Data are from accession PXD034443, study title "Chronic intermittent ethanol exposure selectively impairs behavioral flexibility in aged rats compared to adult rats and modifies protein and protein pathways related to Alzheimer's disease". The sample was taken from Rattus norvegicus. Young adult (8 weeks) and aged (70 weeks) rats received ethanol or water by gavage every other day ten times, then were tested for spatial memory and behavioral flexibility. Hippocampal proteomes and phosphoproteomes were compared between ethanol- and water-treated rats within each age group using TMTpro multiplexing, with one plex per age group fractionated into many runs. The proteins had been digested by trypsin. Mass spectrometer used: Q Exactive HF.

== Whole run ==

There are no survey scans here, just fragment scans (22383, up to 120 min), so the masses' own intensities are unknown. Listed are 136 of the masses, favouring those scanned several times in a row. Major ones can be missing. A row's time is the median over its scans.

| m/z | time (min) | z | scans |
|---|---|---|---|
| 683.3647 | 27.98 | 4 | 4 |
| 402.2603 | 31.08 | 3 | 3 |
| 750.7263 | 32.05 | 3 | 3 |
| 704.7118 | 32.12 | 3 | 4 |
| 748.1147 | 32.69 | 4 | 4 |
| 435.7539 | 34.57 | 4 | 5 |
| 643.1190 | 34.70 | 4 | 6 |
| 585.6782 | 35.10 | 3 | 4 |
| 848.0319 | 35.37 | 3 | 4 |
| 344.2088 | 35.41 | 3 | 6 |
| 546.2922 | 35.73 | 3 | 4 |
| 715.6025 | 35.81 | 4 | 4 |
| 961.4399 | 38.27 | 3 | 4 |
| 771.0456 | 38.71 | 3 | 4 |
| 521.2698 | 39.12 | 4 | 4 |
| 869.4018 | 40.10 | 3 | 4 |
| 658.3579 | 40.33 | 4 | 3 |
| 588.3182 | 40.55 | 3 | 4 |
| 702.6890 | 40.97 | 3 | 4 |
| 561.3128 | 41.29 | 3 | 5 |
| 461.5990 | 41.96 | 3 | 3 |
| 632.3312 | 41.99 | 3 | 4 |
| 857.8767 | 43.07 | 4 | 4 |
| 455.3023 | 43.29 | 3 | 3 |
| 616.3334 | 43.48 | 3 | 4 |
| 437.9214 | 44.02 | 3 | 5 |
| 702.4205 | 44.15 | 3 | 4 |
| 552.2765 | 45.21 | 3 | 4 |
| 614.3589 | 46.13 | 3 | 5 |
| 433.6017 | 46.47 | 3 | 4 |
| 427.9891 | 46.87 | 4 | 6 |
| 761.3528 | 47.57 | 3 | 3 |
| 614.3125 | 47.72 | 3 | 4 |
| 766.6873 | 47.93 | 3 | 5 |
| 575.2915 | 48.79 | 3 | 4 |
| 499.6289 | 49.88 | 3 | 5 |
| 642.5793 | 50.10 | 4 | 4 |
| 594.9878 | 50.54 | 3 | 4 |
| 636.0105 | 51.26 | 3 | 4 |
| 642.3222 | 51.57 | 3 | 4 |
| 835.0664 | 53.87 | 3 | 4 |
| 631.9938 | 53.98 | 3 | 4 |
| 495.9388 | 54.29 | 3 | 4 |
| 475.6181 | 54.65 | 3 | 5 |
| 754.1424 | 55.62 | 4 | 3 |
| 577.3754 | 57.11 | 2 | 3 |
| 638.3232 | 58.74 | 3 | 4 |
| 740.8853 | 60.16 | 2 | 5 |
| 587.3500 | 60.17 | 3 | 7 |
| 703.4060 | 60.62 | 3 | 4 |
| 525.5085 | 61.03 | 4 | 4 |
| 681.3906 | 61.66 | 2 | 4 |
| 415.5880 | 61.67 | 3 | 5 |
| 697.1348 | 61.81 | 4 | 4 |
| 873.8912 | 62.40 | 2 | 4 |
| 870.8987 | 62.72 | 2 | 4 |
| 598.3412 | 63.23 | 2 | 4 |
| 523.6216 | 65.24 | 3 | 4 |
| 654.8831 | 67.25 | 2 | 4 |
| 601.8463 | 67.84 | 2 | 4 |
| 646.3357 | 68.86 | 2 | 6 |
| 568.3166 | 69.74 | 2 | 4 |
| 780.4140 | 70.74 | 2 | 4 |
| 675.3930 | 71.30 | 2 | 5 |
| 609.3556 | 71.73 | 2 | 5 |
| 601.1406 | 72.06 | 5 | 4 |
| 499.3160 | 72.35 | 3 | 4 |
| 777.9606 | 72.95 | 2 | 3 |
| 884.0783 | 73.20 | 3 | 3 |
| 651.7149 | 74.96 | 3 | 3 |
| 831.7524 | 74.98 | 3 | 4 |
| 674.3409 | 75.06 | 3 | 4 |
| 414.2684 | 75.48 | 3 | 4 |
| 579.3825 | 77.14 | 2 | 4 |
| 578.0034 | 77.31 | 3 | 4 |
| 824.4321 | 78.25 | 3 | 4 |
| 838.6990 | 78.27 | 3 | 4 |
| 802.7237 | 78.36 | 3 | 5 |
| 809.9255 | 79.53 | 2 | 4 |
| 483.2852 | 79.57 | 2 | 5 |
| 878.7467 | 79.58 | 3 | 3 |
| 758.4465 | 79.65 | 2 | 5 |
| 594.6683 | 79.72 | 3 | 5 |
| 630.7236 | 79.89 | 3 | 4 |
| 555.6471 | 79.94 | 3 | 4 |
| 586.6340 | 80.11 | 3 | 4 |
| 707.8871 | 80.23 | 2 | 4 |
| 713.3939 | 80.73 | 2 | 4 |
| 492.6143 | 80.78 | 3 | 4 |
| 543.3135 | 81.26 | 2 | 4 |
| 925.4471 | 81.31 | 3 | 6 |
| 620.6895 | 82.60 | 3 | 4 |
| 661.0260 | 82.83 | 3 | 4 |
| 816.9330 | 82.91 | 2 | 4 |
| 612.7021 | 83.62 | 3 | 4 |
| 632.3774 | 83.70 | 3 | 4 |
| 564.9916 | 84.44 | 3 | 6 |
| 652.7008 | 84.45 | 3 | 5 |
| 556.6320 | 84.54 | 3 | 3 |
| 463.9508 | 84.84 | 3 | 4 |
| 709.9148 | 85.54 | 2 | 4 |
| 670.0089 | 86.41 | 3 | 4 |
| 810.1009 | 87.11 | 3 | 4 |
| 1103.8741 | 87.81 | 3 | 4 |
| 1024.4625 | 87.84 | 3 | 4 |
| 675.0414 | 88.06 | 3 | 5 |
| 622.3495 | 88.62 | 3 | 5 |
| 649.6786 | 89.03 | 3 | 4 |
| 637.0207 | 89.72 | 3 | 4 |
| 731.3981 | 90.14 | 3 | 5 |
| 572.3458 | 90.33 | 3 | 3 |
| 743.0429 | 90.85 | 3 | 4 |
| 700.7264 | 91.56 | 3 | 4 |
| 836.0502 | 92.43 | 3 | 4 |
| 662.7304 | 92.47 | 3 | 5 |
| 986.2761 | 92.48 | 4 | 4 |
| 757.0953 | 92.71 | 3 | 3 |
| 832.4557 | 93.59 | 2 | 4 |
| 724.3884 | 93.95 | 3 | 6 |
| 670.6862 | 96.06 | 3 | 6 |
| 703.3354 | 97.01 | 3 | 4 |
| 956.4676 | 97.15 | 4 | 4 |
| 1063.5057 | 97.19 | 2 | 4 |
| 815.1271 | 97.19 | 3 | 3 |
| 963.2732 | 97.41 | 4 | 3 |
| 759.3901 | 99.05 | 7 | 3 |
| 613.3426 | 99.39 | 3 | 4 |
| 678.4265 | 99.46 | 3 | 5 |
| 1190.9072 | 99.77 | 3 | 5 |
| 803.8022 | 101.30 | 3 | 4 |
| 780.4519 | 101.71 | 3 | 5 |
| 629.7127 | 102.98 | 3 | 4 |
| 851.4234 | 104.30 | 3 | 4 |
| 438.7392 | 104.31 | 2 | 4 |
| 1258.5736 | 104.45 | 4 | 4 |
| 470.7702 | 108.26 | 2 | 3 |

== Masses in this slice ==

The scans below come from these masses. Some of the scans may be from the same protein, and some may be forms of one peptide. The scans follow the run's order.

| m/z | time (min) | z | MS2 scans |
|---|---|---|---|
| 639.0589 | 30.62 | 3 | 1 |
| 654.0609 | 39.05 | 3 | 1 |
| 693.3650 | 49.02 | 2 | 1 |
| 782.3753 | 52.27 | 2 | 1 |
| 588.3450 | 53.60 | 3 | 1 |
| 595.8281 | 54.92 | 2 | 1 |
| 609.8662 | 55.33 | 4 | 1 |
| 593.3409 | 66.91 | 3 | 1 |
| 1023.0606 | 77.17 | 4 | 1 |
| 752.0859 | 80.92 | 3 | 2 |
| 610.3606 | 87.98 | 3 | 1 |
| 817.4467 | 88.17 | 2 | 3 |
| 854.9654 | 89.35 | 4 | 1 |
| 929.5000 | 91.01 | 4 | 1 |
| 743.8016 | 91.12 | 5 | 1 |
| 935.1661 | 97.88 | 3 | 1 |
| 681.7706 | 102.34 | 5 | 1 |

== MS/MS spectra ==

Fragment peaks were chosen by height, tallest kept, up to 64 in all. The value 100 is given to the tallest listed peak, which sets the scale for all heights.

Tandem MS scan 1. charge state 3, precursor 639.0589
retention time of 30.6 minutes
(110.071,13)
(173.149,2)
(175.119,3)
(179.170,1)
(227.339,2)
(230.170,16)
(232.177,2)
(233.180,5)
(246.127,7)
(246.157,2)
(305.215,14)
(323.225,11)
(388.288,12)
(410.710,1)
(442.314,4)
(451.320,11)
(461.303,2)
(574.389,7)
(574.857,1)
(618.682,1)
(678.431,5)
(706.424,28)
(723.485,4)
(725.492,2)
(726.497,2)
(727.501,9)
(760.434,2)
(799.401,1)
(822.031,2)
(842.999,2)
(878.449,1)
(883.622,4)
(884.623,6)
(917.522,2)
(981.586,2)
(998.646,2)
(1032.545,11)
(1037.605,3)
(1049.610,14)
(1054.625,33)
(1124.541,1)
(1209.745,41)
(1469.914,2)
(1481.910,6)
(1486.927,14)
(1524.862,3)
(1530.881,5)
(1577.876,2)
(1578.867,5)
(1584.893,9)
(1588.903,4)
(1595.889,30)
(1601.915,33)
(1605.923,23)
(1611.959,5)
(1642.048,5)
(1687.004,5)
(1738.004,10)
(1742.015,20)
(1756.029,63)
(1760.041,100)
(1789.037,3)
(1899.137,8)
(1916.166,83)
Assigned peaks: {"y1": 451.32, "y2": 883.62, "y2++": 442.31, "y3": 998.65, "y5": 1209.75, "y6": 1642.05, "b3": 706.42, "b5": 917.52, "b6": 1032.55, "a2": 246.13, "a3": 678.43, "whole tag": 305.22}
Assignment: C(+57.02)IK(+304.21)PNDK(+304.21)K(+304.21)
Confidence: 95%
Other candidates: none

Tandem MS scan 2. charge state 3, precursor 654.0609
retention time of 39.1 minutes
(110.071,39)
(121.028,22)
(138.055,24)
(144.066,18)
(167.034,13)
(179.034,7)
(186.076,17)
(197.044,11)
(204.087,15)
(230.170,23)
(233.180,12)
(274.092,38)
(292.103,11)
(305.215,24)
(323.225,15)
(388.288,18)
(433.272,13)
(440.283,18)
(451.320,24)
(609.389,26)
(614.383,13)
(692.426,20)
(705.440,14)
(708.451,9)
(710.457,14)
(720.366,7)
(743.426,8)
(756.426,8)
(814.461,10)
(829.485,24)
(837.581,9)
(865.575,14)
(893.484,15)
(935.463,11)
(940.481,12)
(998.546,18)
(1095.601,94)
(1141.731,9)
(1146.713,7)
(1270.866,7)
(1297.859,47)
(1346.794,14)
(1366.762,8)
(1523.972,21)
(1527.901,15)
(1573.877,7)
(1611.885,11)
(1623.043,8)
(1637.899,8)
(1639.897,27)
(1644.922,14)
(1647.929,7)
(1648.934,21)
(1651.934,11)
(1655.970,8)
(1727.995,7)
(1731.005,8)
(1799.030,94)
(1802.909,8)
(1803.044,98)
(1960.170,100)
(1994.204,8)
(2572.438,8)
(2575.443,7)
Assigned peaks: {"y1": 451.32, "y2": 614.38, "y3": 743.43, "y4": 814.46, "y6": 998.55, "y7": 1095.60, "y8": 1527.90, "b1": 433.27, "b2": 865.58, "b5": 1146.71, "b7": 1346.79, "a2": 837.58, "p": 1960.17, "whole tag": 305.22}
Assignment: (+304.21)-QK(+304.21)PPSAEYK(+304.21)
Confidence: 99%
Other candidates: none

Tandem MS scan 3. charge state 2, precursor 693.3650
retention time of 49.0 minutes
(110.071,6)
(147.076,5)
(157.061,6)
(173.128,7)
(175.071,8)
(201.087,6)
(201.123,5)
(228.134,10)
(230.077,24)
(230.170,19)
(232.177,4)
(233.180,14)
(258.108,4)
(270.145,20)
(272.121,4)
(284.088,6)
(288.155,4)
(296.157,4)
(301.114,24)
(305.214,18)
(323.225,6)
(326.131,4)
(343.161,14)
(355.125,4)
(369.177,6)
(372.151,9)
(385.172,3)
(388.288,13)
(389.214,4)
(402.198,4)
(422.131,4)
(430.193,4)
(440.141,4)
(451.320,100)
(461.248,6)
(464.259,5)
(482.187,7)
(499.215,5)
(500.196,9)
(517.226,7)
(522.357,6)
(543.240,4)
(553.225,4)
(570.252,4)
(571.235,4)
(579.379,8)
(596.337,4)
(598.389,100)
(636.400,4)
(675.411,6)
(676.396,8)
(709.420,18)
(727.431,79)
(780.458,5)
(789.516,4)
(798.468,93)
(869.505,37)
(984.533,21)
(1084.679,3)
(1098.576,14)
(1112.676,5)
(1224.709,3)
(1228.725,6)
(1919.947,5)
Assigned peaks: {"y1": 451.32, "y2": 598.39, "y3": 727.43, "y4": 798.47, "y5": 869.51, "y6": 984.53, "y7": 1098.58, "b2": 175.07, "b3": 288.16, "b4": 402.20, "b5": 517.23, "y3-H2O": 709.42, "y4-H2O": 780.46, "b2-H2O": 157.06, "b3-H2O": 270.15, "b4-NH3": 385.17, "b5-H2O": 499.22, "b5-NH3": 500.20, "b6-H2O": 570.25, "b6-NH3": 571.24, "a2": 147.08, "SI-CO internal": 173.13, "AE internal": 201.09, "SI internal": 201.12, "IN internal": 228.13, "ND internal": 230.08, "DAA internal": 258.11, "NDA internal": 301.11, "IND internal": 343.16, "NDAA internal": 372.15, "SIND internal": 430.19, "whole tag": 305.21}
Assignment: SSINDAAEFK(+304.21)
Confidence: 99%
Other candidates: none

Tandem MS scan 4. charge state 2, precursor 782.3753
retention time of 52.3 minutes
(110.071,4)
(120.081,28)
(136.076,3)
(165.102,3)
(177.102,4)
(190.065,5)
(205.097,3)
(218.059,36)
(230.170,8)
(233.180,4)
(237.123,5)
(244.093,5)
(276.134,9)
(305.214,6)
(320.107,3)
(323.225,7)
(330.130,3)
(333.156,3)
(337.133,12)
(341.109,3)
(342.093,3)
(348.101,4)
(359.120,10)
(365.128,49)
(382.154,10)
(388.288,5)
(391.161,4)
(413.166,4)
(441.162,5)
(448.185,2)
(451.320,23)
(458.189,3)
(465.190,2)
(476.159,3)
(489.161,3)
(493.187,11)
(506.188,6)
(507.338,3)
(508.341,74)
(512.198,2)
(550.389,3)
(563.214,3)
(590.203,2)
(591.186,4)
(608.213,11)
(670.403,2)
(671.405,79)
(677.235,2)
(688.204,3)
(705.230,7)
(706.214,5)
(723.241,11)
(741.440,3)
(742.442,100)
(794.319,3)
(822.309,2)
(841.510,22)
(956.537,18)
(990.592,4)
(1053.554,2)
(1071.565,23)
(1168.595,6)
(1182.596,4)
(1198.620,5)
Assigned peaks: {"y1": 451.32, "y2": 508.34, "y3": 671.41, "y4": 742.44, "y5": 841.51, "y6": 956.54, "y7": 1071.57, "b2": 218.06, "b3": 365.13, "b4": 493.19, "b5": 608.21, "b6": 723.24, "b7": 822.31, "y7-H2O": 1053.55, "y8-NH3": 1182.60, "b4-NH3": 476.16, "b5-H2O": 590.20, "b5-NH3": 591.19, "b6-H2O": 705.23, "b6-NH3": 706.21, "a2": 190.07, "a3": 337.13, "a4": 465.19, "a7": 794.32, "GF-CO internal": 177.10, "GF internal": 205.10, "QD internal": 244.09, "FQ internal": 276.13, "DDV internal": 330.13, "GFQ internal": 333.16, "QDD internal": 359.12, "FQD internal": 391.16, "GFQD internal": 448.19, "QDDV internal": 458.19, "FQDD internal": 506.19, "Imm-F": 120.08, "Imm-Y": 136.08, "whole tag": 305.21}
Assignment: C(+57.02)GFQDDVAYGK(+304.21)
Confidence: 99%
Other candidates: none

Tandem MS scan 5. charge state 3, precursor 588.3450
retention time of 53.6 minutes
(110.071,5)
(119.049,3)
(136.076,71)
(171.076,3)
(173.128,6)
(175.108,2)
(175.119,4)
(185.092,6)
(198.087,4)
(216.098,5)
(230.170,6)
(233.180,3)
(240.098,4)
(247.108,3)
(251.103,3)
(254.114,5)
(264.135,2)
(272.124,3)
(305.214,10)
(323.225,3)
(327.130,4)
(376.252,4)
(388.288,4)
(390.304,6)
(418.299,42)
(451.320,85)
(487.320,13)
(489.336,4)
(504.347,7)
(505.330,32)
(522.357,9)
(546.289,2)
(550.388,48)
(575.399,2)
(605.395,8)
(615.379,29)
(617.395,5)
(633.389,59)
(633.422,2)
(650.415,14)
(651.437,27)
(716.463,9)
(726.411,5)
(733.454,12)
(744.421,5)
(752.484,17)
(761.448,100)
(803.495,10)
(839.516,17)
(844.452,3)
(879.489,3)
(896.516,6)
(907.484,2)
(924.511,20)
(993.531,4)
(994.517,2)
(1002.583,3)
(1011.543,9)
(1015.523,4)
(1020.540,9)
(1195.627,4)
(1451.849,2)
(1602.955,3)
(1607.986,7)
Assigned peaks: {"y1": 451.32, "y2": 550.39, "y3": 651.44, "y4": 752.48, "y5": 839.52, "y6": 1002.58, "b1": 418.30, "b2": 505.33, "b3": 633.39, "b4": 761.45, "b5": 924.51, "b6": 1011.54, "y3-H2O": 633.42, "b2-H2O": 487.32, "b3-H2O": 615.38, "b4-NH3": 744.42, "b5-NH3": 907.48, "b6-H2O": 993.53, "b6-NH3": 994.52, "b8-H2O": 1195.63, "a1": 390.30, "a3": 605.40, "a4": 733.45, "a5": 896.52, "SQ-H2O internal": 198.09, "SQ internal": 216.10, "YS internal": 251.10, "Imm-Y": 136.08, "whole tag": 305.21}
Assignment: (+304.21)-LSQQYSTTVK(+304.21)
Confidence: 99%
Other candidates: none

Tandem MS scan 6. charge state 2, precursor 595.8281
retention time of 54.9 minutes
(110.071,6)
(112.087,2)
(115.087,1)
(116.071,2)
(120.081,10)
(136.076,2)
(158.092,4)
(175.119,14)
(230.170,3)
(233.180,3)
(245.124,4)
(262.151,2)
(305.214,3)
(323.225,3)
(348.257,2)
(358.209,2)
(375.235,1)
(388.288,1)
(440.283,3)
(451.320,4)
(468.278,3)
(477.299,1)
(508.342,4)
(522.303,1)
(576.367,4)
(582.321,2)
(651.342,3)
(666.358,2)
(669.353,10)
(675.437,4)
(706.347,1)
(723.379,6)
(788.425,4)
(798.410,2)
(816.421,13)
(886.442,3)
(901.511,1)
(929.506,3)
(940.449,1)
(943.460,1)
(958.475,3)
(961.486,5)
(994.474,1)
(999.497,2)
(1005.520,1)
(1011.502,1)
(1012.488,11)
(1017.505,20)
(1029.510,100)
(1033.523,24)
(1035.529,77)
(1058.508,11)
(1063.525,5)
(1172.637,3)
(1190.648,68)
Assigned peaks: {"y1": 175.12, "y2": 262.15, "y3": 375.24, "y4": 522.30, "y6": 666.36, "y7": 723.38, "b1": 468.28, "b3": 582.32, "b4": 669.35, "b5": 816.42, "b6": 929.51, "y1-NH3": 158.09, "y2-NH3": 245.12, "y3-NH3": 358.21, "y7-NH3": 706.35, "b4-H2O": 651.34, "b5-H2O": 798.41, "a1": 440.28, "a5": 788.43, "a6": 901.51, "p": 1190.65, "Imm-R-NH3": 112.09, "Imm-F": 120.08, "Imm-Y": 136.08, "whole tag": 305.21}
Assignment: (+304.21)-YGGSFLSR
Confidence: 99%
Other candidates: none

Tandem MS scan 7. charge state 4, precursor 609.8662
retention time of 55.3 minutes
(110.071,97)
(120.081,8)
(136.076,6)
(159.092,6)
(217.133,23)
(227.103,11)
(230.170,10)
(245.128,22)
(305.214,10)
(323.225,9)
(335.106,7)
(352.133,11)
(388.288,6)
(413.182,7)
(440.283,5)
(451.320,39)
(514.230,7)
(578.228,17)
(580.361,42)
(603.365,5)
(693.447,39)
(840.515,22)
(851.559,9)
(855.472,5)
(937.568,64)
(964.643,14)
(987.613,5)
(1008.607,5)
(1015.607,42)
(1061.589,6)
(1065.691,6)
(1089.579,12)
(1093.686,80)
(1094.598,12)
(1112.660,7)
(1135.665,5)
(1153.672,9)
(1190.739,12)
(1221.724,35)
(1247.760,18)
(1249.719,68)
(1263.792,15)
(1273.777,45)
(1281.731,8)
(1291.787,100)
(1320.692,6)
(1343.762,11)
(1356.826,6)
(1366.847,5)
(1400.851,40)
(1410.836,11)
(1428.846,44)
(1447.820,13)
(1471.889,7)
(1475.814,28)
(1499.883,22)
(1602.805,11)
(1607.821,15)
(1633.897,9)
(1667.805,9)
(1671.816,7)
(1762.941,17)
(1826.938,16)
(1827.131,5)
Assigned peaks: {"y1": 451.32, "y2": 580.36, "y3": 693.45, "y4": 840.52, "y5": 937.57, "y6": 1008.61, "y9": 1343.76, "b2": 851.56, "b3": 964.64, "b4": 1093.69, "b5": 1190.74, "b6": 1291.79, "b7": 1428.85, "b8": 1499.88, "b6-H2O": 1273.78, "b7-H2O": 1410.84, "a4": 1065.69, "a6": 1263.79, "a7": 1400.85, "a8": 1471.89, "PF-CO internal": 217.13, "EP internal": 227.10, "PF internal": 245.13, "Imm-H": 110.07, "Imm-F": 120.08, "whole tag": 305.21}
Assignment: (+304.21)-K(+304.21)NIEPTHAPFIEK(+304.21)
Confidence: 99%
Other candidates: none

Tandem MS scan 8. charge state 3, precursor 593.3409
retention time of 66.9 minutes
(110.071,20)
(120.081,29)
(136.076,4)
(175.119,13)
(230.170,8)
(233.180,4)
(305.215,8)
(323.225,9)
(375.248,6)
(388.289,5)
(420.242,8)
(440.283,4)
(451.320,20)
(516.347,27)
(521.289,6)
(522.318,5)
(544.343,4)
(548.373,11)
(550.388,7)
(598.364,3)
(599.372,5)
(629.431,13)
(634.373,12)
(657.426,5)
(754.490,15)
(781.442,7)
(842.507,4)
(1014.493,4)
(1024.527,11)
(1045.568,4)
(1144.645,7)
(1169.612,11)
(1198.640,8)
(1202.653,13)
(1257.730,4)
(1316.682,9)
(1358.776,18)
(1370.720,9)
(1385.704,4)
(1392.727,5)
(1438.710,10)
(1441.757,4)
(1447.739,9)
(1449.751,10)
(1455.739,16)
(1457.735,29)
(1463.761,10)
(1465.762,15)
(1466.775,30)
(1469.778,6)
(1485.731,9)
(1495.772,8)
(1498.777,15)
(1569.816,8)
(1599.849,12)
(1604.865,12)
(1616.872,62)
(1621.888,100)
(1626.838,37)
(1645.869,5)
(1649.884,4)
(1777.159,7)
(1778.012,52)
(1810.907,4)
Assigned peaks: {"y1": 175.12, "y3": 754.49, "y6": 1144.65, "y7": 1257.73, "y8": 1358.78, "b1": 420.24, "b2": 521.29, "b3": 634.37, "b4": 781.44, "b6": 1024.53, "p": 1778.01, "Imm-F": 120.08, "whole tag": 305.22}
Assignment: (+304.21)-DTLFQDFK(+304.21)R
Confidence: 99%
Other candidates: none

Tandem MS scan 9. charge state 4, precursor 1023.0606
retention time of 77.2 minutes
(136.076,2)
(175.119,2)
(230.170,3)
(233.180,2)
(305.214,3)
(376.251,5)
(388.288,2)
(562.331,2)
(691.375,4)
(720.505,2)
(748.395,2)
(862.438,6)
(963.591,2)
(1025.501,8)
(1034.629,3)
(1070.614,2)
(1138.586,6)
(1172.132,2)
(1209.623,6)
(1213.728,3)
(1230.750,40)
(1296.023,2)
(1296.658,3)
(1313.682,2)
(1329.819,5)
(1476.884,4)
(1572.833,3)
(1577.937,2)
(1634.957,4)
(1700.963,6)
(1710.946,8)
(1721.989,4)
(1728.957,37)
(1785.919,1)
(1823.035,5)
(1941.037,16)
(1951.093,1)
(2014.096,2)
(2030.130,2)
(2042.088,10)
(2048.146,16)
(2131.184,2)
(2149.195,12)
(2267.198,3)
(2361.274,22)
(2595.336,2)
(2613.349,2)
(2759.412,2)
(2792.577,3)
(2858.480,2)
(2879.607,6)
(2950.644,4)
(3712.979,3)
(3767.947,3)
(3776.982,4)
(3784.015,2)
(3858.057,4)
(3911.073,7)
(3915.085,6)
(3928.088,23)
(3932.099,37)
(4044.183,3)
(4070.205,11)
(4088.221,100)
Assigned peaks: {"y1": 175.12, "y3": 720.51, "y5": 963.59, "y6": 1034.63, "y8": 1230.75, "y9": 1329.82, "y10": 1476.88, "y11": 1577.94, "y12": 1634.96, "y13": 1721.99, "y14": 1823.04, "y15": 1951.09, "y16": 2048.15, "y17": 2149.20, "y19": 2361.27, "b1": 376.25, "b2": 562.33, "b3": 691.38, "b4": 748.40, "b5": 862.44, "b6": 1025.50, "b7": 1138.59, "b8": 1209.62, "b9": 1296.66, "b10": 1728.96, "b12": 1941.04, "b13": 2042.09, "b15": 2267.20, "b19": 2613.35, "b28": 3915.09, "y8-NH3": 1213.73, "y16-H2O": 2030.13, "y17-H2O": 2131.18, "y19-H2O++": 1172.13, "b10-H2O": 1710.95, "b19-H2O": 2595.34, "a10": 1700.96, "a13": 2014.10, "Imm-Y": 136.08, "whole tag": 305.21}
Assignment: (+304.21)-AWEGNYLASK(+304.21)PDTPQTSGTFVPVANELK(+304.21)R
Confidence: 99%
Other candidates: none

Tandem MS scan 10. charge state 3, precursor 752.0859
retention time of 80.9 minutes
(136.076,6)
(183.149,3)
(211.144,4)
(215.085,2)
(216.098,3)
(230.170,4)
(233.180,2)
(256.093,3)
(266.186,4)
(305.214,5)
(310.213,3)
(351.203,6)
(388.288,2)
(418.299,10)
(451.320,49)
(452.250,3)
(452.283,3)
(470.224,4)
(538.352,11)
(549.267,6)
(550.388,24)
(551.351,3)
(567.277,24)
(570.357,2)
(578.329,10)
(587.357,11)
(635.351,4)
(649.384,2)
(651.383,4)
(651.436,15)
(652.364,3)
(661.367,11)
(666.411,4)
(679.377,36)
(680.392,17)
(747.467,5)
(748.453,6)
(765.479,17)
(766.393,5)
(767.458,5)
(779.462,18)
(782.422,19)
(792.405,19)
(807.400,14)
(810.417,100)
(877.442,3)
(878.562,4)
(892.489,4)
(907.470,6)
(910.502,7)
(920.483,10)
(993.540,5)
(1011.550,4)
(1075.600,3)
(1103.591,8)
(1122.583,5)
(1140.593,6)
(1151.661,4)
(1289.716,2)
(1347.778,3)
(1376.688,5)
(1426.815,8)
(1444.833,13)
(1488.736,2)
Assigned peaks: {"y1": 451.32, "y2": 550.39, "y3": 651.44, "y4": 765.48, "y5": 878.56, "y8": 1151.66, "y10": 1347.78, "y11": 1444.83, "b1": 418.30, "b2": 578.33, "b3": 679.38, "b4": 810.42, "b5": 907.47, "b7": 1103.59, "b10": 1376.69, "y4-H2O": 747.47, "y4-NH3": 748.45, "y11-H2O": 1426.82, "b3-H2O": 661.37, "b4-H2O": 792.41, "a3": 651.38, "a4": 782.42, "a7": 1075.60, "NT internal": 216.10, "PPVG internal": 351.20, "PPVGT internal": 452.25, "PVGTD internal": 470.22, "PPVGTD internal": 567.28, "whole tag": 305.21}
Assignment: (+304.21)-LC(+57.02)TMPPVGTDLNTVK(+304.21)
Confidence: 99%
Other candidates: none

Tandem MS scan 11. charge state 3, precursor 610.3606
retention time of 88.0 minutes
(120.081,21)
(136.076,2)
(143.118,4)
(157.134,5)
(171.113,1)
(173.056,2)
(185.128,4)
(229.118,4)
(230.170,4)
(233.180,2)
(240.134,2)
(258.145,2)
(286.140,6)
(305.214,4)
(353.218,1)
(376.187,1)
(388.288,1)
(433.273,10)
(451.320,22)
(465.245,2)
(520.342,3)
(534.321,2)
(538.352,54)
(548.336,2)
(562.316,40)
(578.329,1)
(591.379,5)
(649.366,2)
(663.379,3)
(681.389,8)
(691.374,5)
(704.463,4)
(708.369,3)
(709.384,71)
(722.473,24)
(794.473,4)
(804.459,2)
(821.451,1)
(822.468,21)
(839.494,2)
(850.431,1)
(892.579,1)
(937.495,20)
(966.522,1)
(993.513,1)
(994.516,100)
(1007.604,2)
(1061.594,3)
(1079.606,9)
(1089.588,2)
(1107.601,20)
Assigned peaks: {"y1": 451.32, "y2": 538.35, "y4": 722.47, "y6": 892.58, "y7": 1007.60, "b1": 433.27, "b2": 562.32, "b3": 709.38, "b4": 822.47, "b5": 937.50, "b6": 994.52, "b7": 1107.60, "y2-H2O": 520.34, "y3-H2O": 591.38, "y4-H2O": 704.46, "b3-H2O": 691.37, "b4-H2O": 804.46, "b7-H2O": 1089.59, "a2": 534.32, "a3": 681.39, "a4": 794.47, "a6": 966.52, "a7": 1079.61, "GI-CO internal": 143.12, "LA-CO internal": 157.13, "GI internal": 171.11, "DG internal": 173.06, "LA internal": 185.13, "ID internal": 229.12, "IDG internal": 286.14, "FID internal": 376.19, "Imm-F": 120.08, "whole tag": 305.21}
Assignment: (+304.21)-QEFIDGILASK(+304.21)
Confidence: 99%
Other candidates: none

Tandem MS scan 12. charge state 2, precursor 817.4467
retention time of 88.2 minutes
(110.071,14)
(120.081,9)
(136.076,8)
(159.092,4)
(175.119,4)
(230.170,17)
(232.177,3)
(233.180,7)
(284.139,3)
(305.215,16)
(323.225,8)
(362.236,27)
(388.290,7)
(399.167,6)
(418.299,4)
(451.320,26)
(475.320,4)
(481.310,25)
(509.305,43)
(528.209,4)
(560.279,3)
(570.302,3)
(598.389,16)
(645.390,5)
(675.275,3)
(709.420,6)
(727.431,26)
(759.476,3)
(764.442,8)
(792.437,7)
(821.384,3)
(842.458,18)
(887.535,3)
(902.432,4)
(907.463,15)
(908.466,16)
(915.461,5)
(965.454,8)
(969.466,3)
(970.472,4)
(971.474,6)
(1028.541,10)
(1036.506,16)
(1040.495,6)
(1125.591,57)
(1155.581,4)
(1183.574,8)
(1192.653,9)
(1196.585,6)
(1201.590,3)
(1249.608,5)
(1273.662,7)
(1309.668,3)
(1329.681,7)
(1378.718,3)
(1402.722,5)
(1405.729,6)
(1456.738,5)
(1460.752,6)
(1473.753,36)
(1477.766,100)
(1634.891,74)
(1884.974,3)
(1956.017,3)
Assigned peaks: {"y1": 451.32, "y2": 598.39, "y3": 727.43, "y4": 842.46, "y5": 1028.54, "y6": 1125.59, "b1": 362.24, "b2": 509.31, "b4": 792.44, "b5": 907.46, "b6": 1036.51, "b7": 1183.57, "y3-H2O": 709.42, "a2": 481.31, "a4": 764.44, "a7": 1155.58, "PWD internal": 399.17, "PWDE internal": 528.21, "PWDEF internal": 675.28, "Imm-F": 120.08, "Imm-W": 159.09, "whole tag": 305.22, "b5 iso1": 908.47}
Assignment: (+304.21)-GFPWDEFK(+304.21)
Confidence: 99%
Other candidates: none

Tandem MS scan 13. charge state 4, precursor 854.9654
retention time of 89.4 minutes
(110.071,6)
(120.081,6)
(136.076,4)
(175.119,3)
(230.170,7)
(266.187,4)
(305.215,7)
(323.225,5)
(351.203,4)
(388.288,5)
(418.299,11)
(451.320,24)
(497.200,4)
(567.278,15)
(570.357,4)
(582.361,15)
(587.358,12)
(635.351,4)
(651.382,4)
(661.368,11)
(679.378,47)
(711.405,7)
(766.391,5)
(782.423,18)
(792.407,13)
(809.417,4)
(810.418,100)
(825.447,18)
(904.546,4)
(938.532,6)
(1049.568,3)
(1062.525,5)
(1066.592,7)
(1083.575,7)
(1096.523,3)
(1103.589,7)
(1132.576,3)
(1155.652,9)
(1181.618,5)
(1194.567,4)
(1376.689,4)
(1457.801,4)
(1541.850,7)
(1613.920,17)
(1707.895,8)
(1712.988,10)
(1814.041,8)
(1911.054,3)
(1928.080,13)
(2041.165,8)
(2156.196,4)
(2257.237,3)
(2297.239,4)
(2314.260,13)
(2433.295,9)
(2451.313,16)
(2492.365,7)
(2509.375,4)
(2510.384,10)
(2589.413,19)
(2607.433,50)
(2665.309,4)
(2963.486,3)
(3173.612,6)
Against scan 10, the neutral mass is about 1162.60 Da heavier. Shared peaks include scan 10's b1, b3, b4, b7, b10 and y1. Moved by the same mass: that scan's y2 to 1712.99 (y9 here), y3 to 1814.04 (y10 here), y4 to 1928.08 (y11 here), y5 to 2041.17 (y12 here), y8 to 2314.26 (y15 here).
Assigned peaks: {"y1": 451.32, "y2": 582.36, "y3": 711.41, "y4": 825.45, "y5": 938.53, "y6": 1066.59, "y7": 1181.62, "y8": 1613.92, "y9": 1712.99, "y10": 1814.04, "y11": 1928.08, "y12": 2041.17, "y13": 2156.20, "y14": 2257.24, "y15": 2314.26, "y17": 2510.38, "y18": 2607.43, "b1": 418.30, "b3": 679.38, "b4": 810.42, "b7": 1103.59, "b10": 1376.69, "y6-NH3": 1049.57, "y11-NH3": 1911.05, "y15-NH3": 2297.24, "y17-H2O": 2492.37, "y18-H2O": 2589.41, "b3-H2O": 661.37, "b4-H2O": 792.41, "a3": 651.38, "a4": 782.42, "PPVG internal": 351.20, "PPVGTD internal": 567.28, "whole tag": 305.22}
Assignment: (+304.21)-LC(+57.02)TMPPVGTDLNTVK(+304.21)DQLNEMK(+304.21)
Confidence: 99%
Other candidates: none

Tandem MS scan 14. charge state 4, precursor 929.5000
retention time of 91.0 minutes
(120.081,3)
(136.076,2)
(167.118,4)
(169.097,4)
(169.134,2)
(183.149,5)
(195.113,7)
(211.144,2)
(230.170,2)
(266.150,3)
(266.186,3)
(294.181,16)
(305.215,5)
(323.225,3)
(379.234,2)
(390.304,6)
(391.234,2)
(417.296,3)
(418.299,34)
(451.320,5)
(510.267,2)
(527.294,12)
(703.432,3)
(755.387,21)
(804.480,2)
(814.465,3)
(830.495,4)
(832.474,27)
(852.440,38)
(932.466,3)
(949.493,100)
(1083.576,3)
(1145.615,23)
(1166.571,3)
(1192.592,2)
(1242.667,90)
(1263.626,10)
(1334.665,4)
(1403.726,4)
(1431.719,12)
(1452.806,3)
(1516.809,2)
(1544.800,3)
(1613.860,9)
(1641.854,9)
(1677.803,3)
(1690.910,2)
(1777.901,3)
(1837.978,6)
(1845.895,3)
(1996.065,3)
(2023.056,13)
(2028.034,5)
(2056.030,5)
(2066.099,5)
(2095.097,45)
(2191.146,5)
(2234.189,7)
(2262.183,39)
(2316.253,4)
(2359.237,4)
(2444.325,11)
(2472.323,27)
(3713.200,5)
Assigned peaks: {"y5": 527.29, "y7": 755.39, "y8": 852.44, "y9": 949.49, "y11": 1145.62, "y12": 1242.67, "y14": 1452.81, "b1": 418.30, "b4": 703.43, "b5": 832.47, "b13": 1690.91, "b14": 1837.98, "b16": 2095.10, "y5-NH3": 510.27, "y9-NH3": 932.47, "b5-H2O": 814.47, "a1": 390.30, "a5": 804.48, "PP-CO internal": 167.12, "AP internal": 169.10, "PL-CO internal": 183.15, "PP internal": 195.11, "PL internal": 211.14, "PAP internal": 266.15, "PPV internal": 294.18, "PAPL internal": 379.23, "PPVP internal": 391.23, "Imm-F": 120.08, "whole tag": 305.22}
Assignment: (+304.21)-LPSTEPPPQGRPEFWAPAPLPPVPPPMPPGTR
Confidence: 90%
Other candidates: none

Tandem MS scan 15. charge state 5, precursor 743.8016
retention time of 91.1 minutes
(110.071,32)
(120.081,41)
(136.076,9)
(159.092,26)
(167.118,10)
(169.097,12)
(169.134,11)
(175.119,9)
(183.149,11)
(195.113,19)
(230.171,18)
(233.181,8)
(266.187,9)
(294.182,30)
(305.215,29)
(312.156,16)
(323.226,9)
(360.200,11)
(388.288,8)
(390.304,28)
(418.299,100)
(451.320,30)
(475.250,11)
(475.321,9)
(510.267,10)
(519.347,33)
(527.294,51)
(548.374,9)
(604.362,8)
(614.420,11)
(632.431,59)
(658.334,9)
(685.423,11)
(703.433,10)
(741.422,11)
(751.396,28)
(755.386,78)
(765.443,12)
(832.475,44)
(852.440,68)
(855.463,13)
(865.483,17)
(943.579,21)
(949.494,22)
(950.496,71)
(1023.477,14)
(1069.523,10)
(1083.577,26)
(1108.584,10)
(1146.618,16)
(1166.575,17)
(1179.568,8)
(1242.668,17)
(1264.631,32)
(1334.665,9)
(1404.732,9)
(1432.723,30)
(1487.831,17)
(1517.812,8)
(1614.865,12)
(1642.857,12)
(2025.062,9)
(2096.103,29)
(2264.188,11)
Same neutral mass as scan 14, in a different charge state and at about the same time. Shared peaks include that scan's b1, b4, b5, y5, y7, y8, y9 and y12.
Assigned peaks: {"y1": 175.12, "y5": 527.29, "y6": 658.33, "y7": 755.39, "y8": 852.44, "y9": 949.49, "y9++": 475.25, "y12": 1242.67, "b1": 418.30, "b4": 703.43, "b5": 832.48, "y5-NH3": 510.27, "b4-H2O": 685.42, "a1": 390.30, "PPV internal": 294.18, "Imm-F": 120.08, "Imm-W": 159.09, "whole tag": 305.22}
Assignment: (+304.21)-LPSTEPPPQGRPEFWAPAPLPPVPPPMPPGTR
Confidence: 90%
Other candidates: none

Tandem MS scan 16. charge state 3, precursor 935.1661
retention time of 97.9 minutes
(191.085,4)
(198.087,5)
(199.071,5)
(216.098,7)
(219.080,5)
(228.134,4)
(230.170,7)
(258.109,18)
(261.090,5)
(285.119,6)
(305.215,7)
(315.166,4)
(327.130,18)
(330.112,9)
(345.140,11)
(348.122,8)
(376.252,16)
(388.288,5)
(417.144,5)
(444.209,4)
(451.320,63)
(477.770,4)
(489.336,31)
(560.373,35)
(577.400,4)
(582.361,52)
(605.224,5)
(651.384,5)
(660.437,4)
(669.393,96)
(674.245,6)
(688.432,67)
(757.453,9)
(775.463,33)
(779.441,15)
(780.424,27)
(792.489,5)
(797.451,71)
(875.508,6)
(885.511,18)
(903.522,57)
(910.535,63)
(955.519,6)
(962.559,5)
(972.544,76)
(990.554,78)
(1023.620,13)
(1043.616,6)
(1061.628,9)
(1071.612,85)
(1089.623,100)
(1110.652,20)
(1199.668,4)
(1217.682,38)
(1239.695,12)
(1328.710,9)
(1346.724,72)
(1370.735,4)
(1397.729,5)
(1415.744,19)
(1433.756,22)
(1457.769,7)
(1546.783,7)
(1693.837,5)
Assigned peaks: {"y1": 451.32, "y2": 582.36, "y3": 669.39, "y4": 797.45, "y5": 910.54, "y6": 1023.62, "y7": 1110.65, "y8": 1239.70, "y9": 1370.74, "y10": 1457.77, "b1": 376.25, "b2": 489.34, "b3": 560.37, "b4": 688.43, "b5": 775.46, "b6": 903.52, "b7": 990.55, "b8": 1089.62, "b9": 1217.68, "b10": 1346.72, "b11": 1433.76, "b13": 1693.84, "y3-H2O": 651.38, "y4-H2O": 779.44, "y4-NH3": 780.42, "b5-H2O": 757.45, "b6-H2O": 885.51, "b7-H2O": 972.54, "b8-H2O": 1071.61, "b9-H2O": 1199.67, "b10-H2O": 1328.71, "b11-H2O": 1415.74, "b12-H2O": 1546.78, "a4": 660.44, "a7": 962.56, "a8": 1061.63, "SM-CO internal": 191.09, "QS-H2O internal": 198.09, "QS internal": 216.10, "SM internal": 219.08, "VQ internal": 228.13, "QE internal": 258.11, "ME internal": 261.09, "QSV internal": 315.17, "QES-H2O internal": 327.13, "ESM-H2O internal": 330.11, "QES internal": 345.14, "ESM internal": 348.12, "SVQE internal": 444.21, "whole tag": 305.22}
Assignment: (+304.21)-AIAQSQSVQESMESLLQSMK(+304.21)
Confidence: 99%
Other candidates: none

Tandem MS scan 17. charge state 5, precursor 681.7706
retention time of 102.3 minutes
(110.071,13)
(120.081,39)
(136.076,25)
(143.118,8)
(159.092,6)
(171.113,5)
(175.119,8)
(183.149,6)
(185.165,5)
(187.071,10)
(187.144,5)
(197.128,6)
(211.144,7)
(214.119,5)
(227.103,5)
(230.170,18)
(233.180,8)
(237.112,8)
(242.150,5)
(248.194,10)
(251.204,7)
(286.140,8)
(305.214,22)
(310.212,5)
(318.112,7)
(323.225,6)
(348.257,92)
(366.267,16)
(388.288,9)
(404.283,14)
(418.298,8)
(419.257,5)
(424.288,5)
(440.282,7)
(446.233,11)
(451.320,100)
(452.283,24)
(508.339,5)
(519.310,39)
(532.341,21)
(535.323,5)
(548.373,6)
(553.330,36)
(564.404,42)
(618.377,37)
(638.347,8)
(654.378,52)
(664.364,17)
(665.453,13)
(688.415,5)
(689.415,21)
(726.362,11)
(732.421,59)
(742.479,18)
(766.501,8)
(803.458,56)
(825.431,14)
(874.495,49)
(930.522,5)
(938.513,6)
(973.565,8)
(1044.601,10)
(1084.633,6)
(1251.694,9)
Assigned peaks: {"y1": 451.32, "y2": 564.40, "y3": 665.45, "y4": 766.50, "y8": 1251.69, "b1": 404.28, "b2": 519.31, "b3": 618.38, "b4": 732.42, "b5": 803.46, "b6": 874.50, "b7": 973.57, "b8": 1044.60, "AV-CO internal": 143.12, "AV internal": 171.11, "GE internal": 187.07, "VN internal": 214.12, "AAV internal": 242.15, "GEV internal": 286.14, "MGE internal": 318.11, "Imm-H": 110.07, "whole tag": 305.21}
Assignment: (+304.21)-VDVNAAVAMGEVILAVC(+57.02)HPDC(+57.02)ITTIK(+304.21)
Confidence: 99%
Other candidates: none

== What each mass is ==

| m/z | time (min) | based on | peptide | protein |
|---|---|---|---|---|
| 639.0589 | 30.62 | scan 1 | C(+57.02)IK(+304.21)PNDK(+304.21)K(+304.21) | Myo1d (or a close relative) |
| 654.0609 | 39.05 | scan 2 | (+304.21)-QK(+304.21)PPSAEYK(+304.21) | Macf1 |
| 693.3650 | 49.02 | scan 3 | SSINDAAEFK(+304.21) | Myo1d |
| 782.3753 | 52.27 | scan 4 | C(+57.02)GFQDDVAYGK(+304.21) | Myo1d |
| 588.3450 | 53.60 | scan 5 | (+304.21)-LSQQYSTTVK(+304.21) | Macf1 |
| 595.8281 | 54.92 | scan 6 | (+304.21)-YGGSFLSR | Iqsec2 |
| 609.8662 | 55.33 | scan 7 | (+304.21)-K(+304.21)NIEPTHAPFIEK(+304.21) | Macf1 |
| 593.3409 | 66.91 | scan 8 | (+304.21)-DTLFQDFK(+304.21)R | Myo1d |
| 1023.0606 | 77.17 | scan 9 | (+304.21)-AWEGNYLASK(+304.21)PDTPQTSGTFVPVANELK(+304.21)R | Myo1d |
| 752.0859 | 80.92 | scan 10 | (+304.21)-LC(+57.02)TMPPVGTDLNTVK(+304.21) | Macf1 |
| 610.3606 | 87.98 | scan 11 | (+304.21)-QEFIDGILASK(+304.21) | Macf1 |
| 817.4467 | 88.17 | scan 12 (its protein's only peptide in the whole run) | (+304.21)-GFPWDEFK(+304.21) | Faf1 (rests on one peptide) |
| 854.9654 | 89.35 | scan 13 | (+304.21)-LC(+57.02)TMPPVGTDLNTVK(+304.21)DQLNEMK(+304.21) | Macf1 |
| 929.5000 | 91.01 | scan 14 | (+304.21)-LPSTEPPPQGRPEFWAPAPLPPVPPPMPPGTR | Iqsec2 |
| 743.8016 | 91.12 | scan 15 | (+304.21)-LPSTEPPPQGRPEFWAPAPLPPVPPPMPPGTR | Iqsec2 |
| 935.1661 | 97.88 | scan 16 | (+304.21)-AIAQSQSVQESMESLLQSMK(+304.21) | Macf1 |
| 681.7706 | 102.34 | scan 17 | (+304.21)-VDVNAAVAMGEVILAVC(+57.02)HPDC(+57.02)ITTIK(+304.21) | Macf1 |

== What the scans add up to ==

- Scans 1, 3, 4, 8 and 9: 5 peptides of Unconventional myosin-Id (Myo1d, Q63357). These scans cover residues 239-248, 525-533, 589-596, 666-676 and 822-850 of its 1006 residues. 1 of the peptides could also come from a close relative.
- Scans 2, 5, 7, 10, 11, 13, 16 and 17: 8 peptides of Microtubule-actin cross-linking factor 1 (Macf1, D3ZHV2). These scans cover residues 1339-1348, 2043-2062, 3303-3311, 4178-4199, 4866-4891, 4989-5001 and 5106-5116 of its 5430 residues.
- Scans 6, 14 and 15: 2 peptides of IQ motif and Sec7 domain ArfGEF 2 (Iqsec2, A0A8I6GKX8). These scans cover residues 341-348 and 532-563 of its 1488 residues.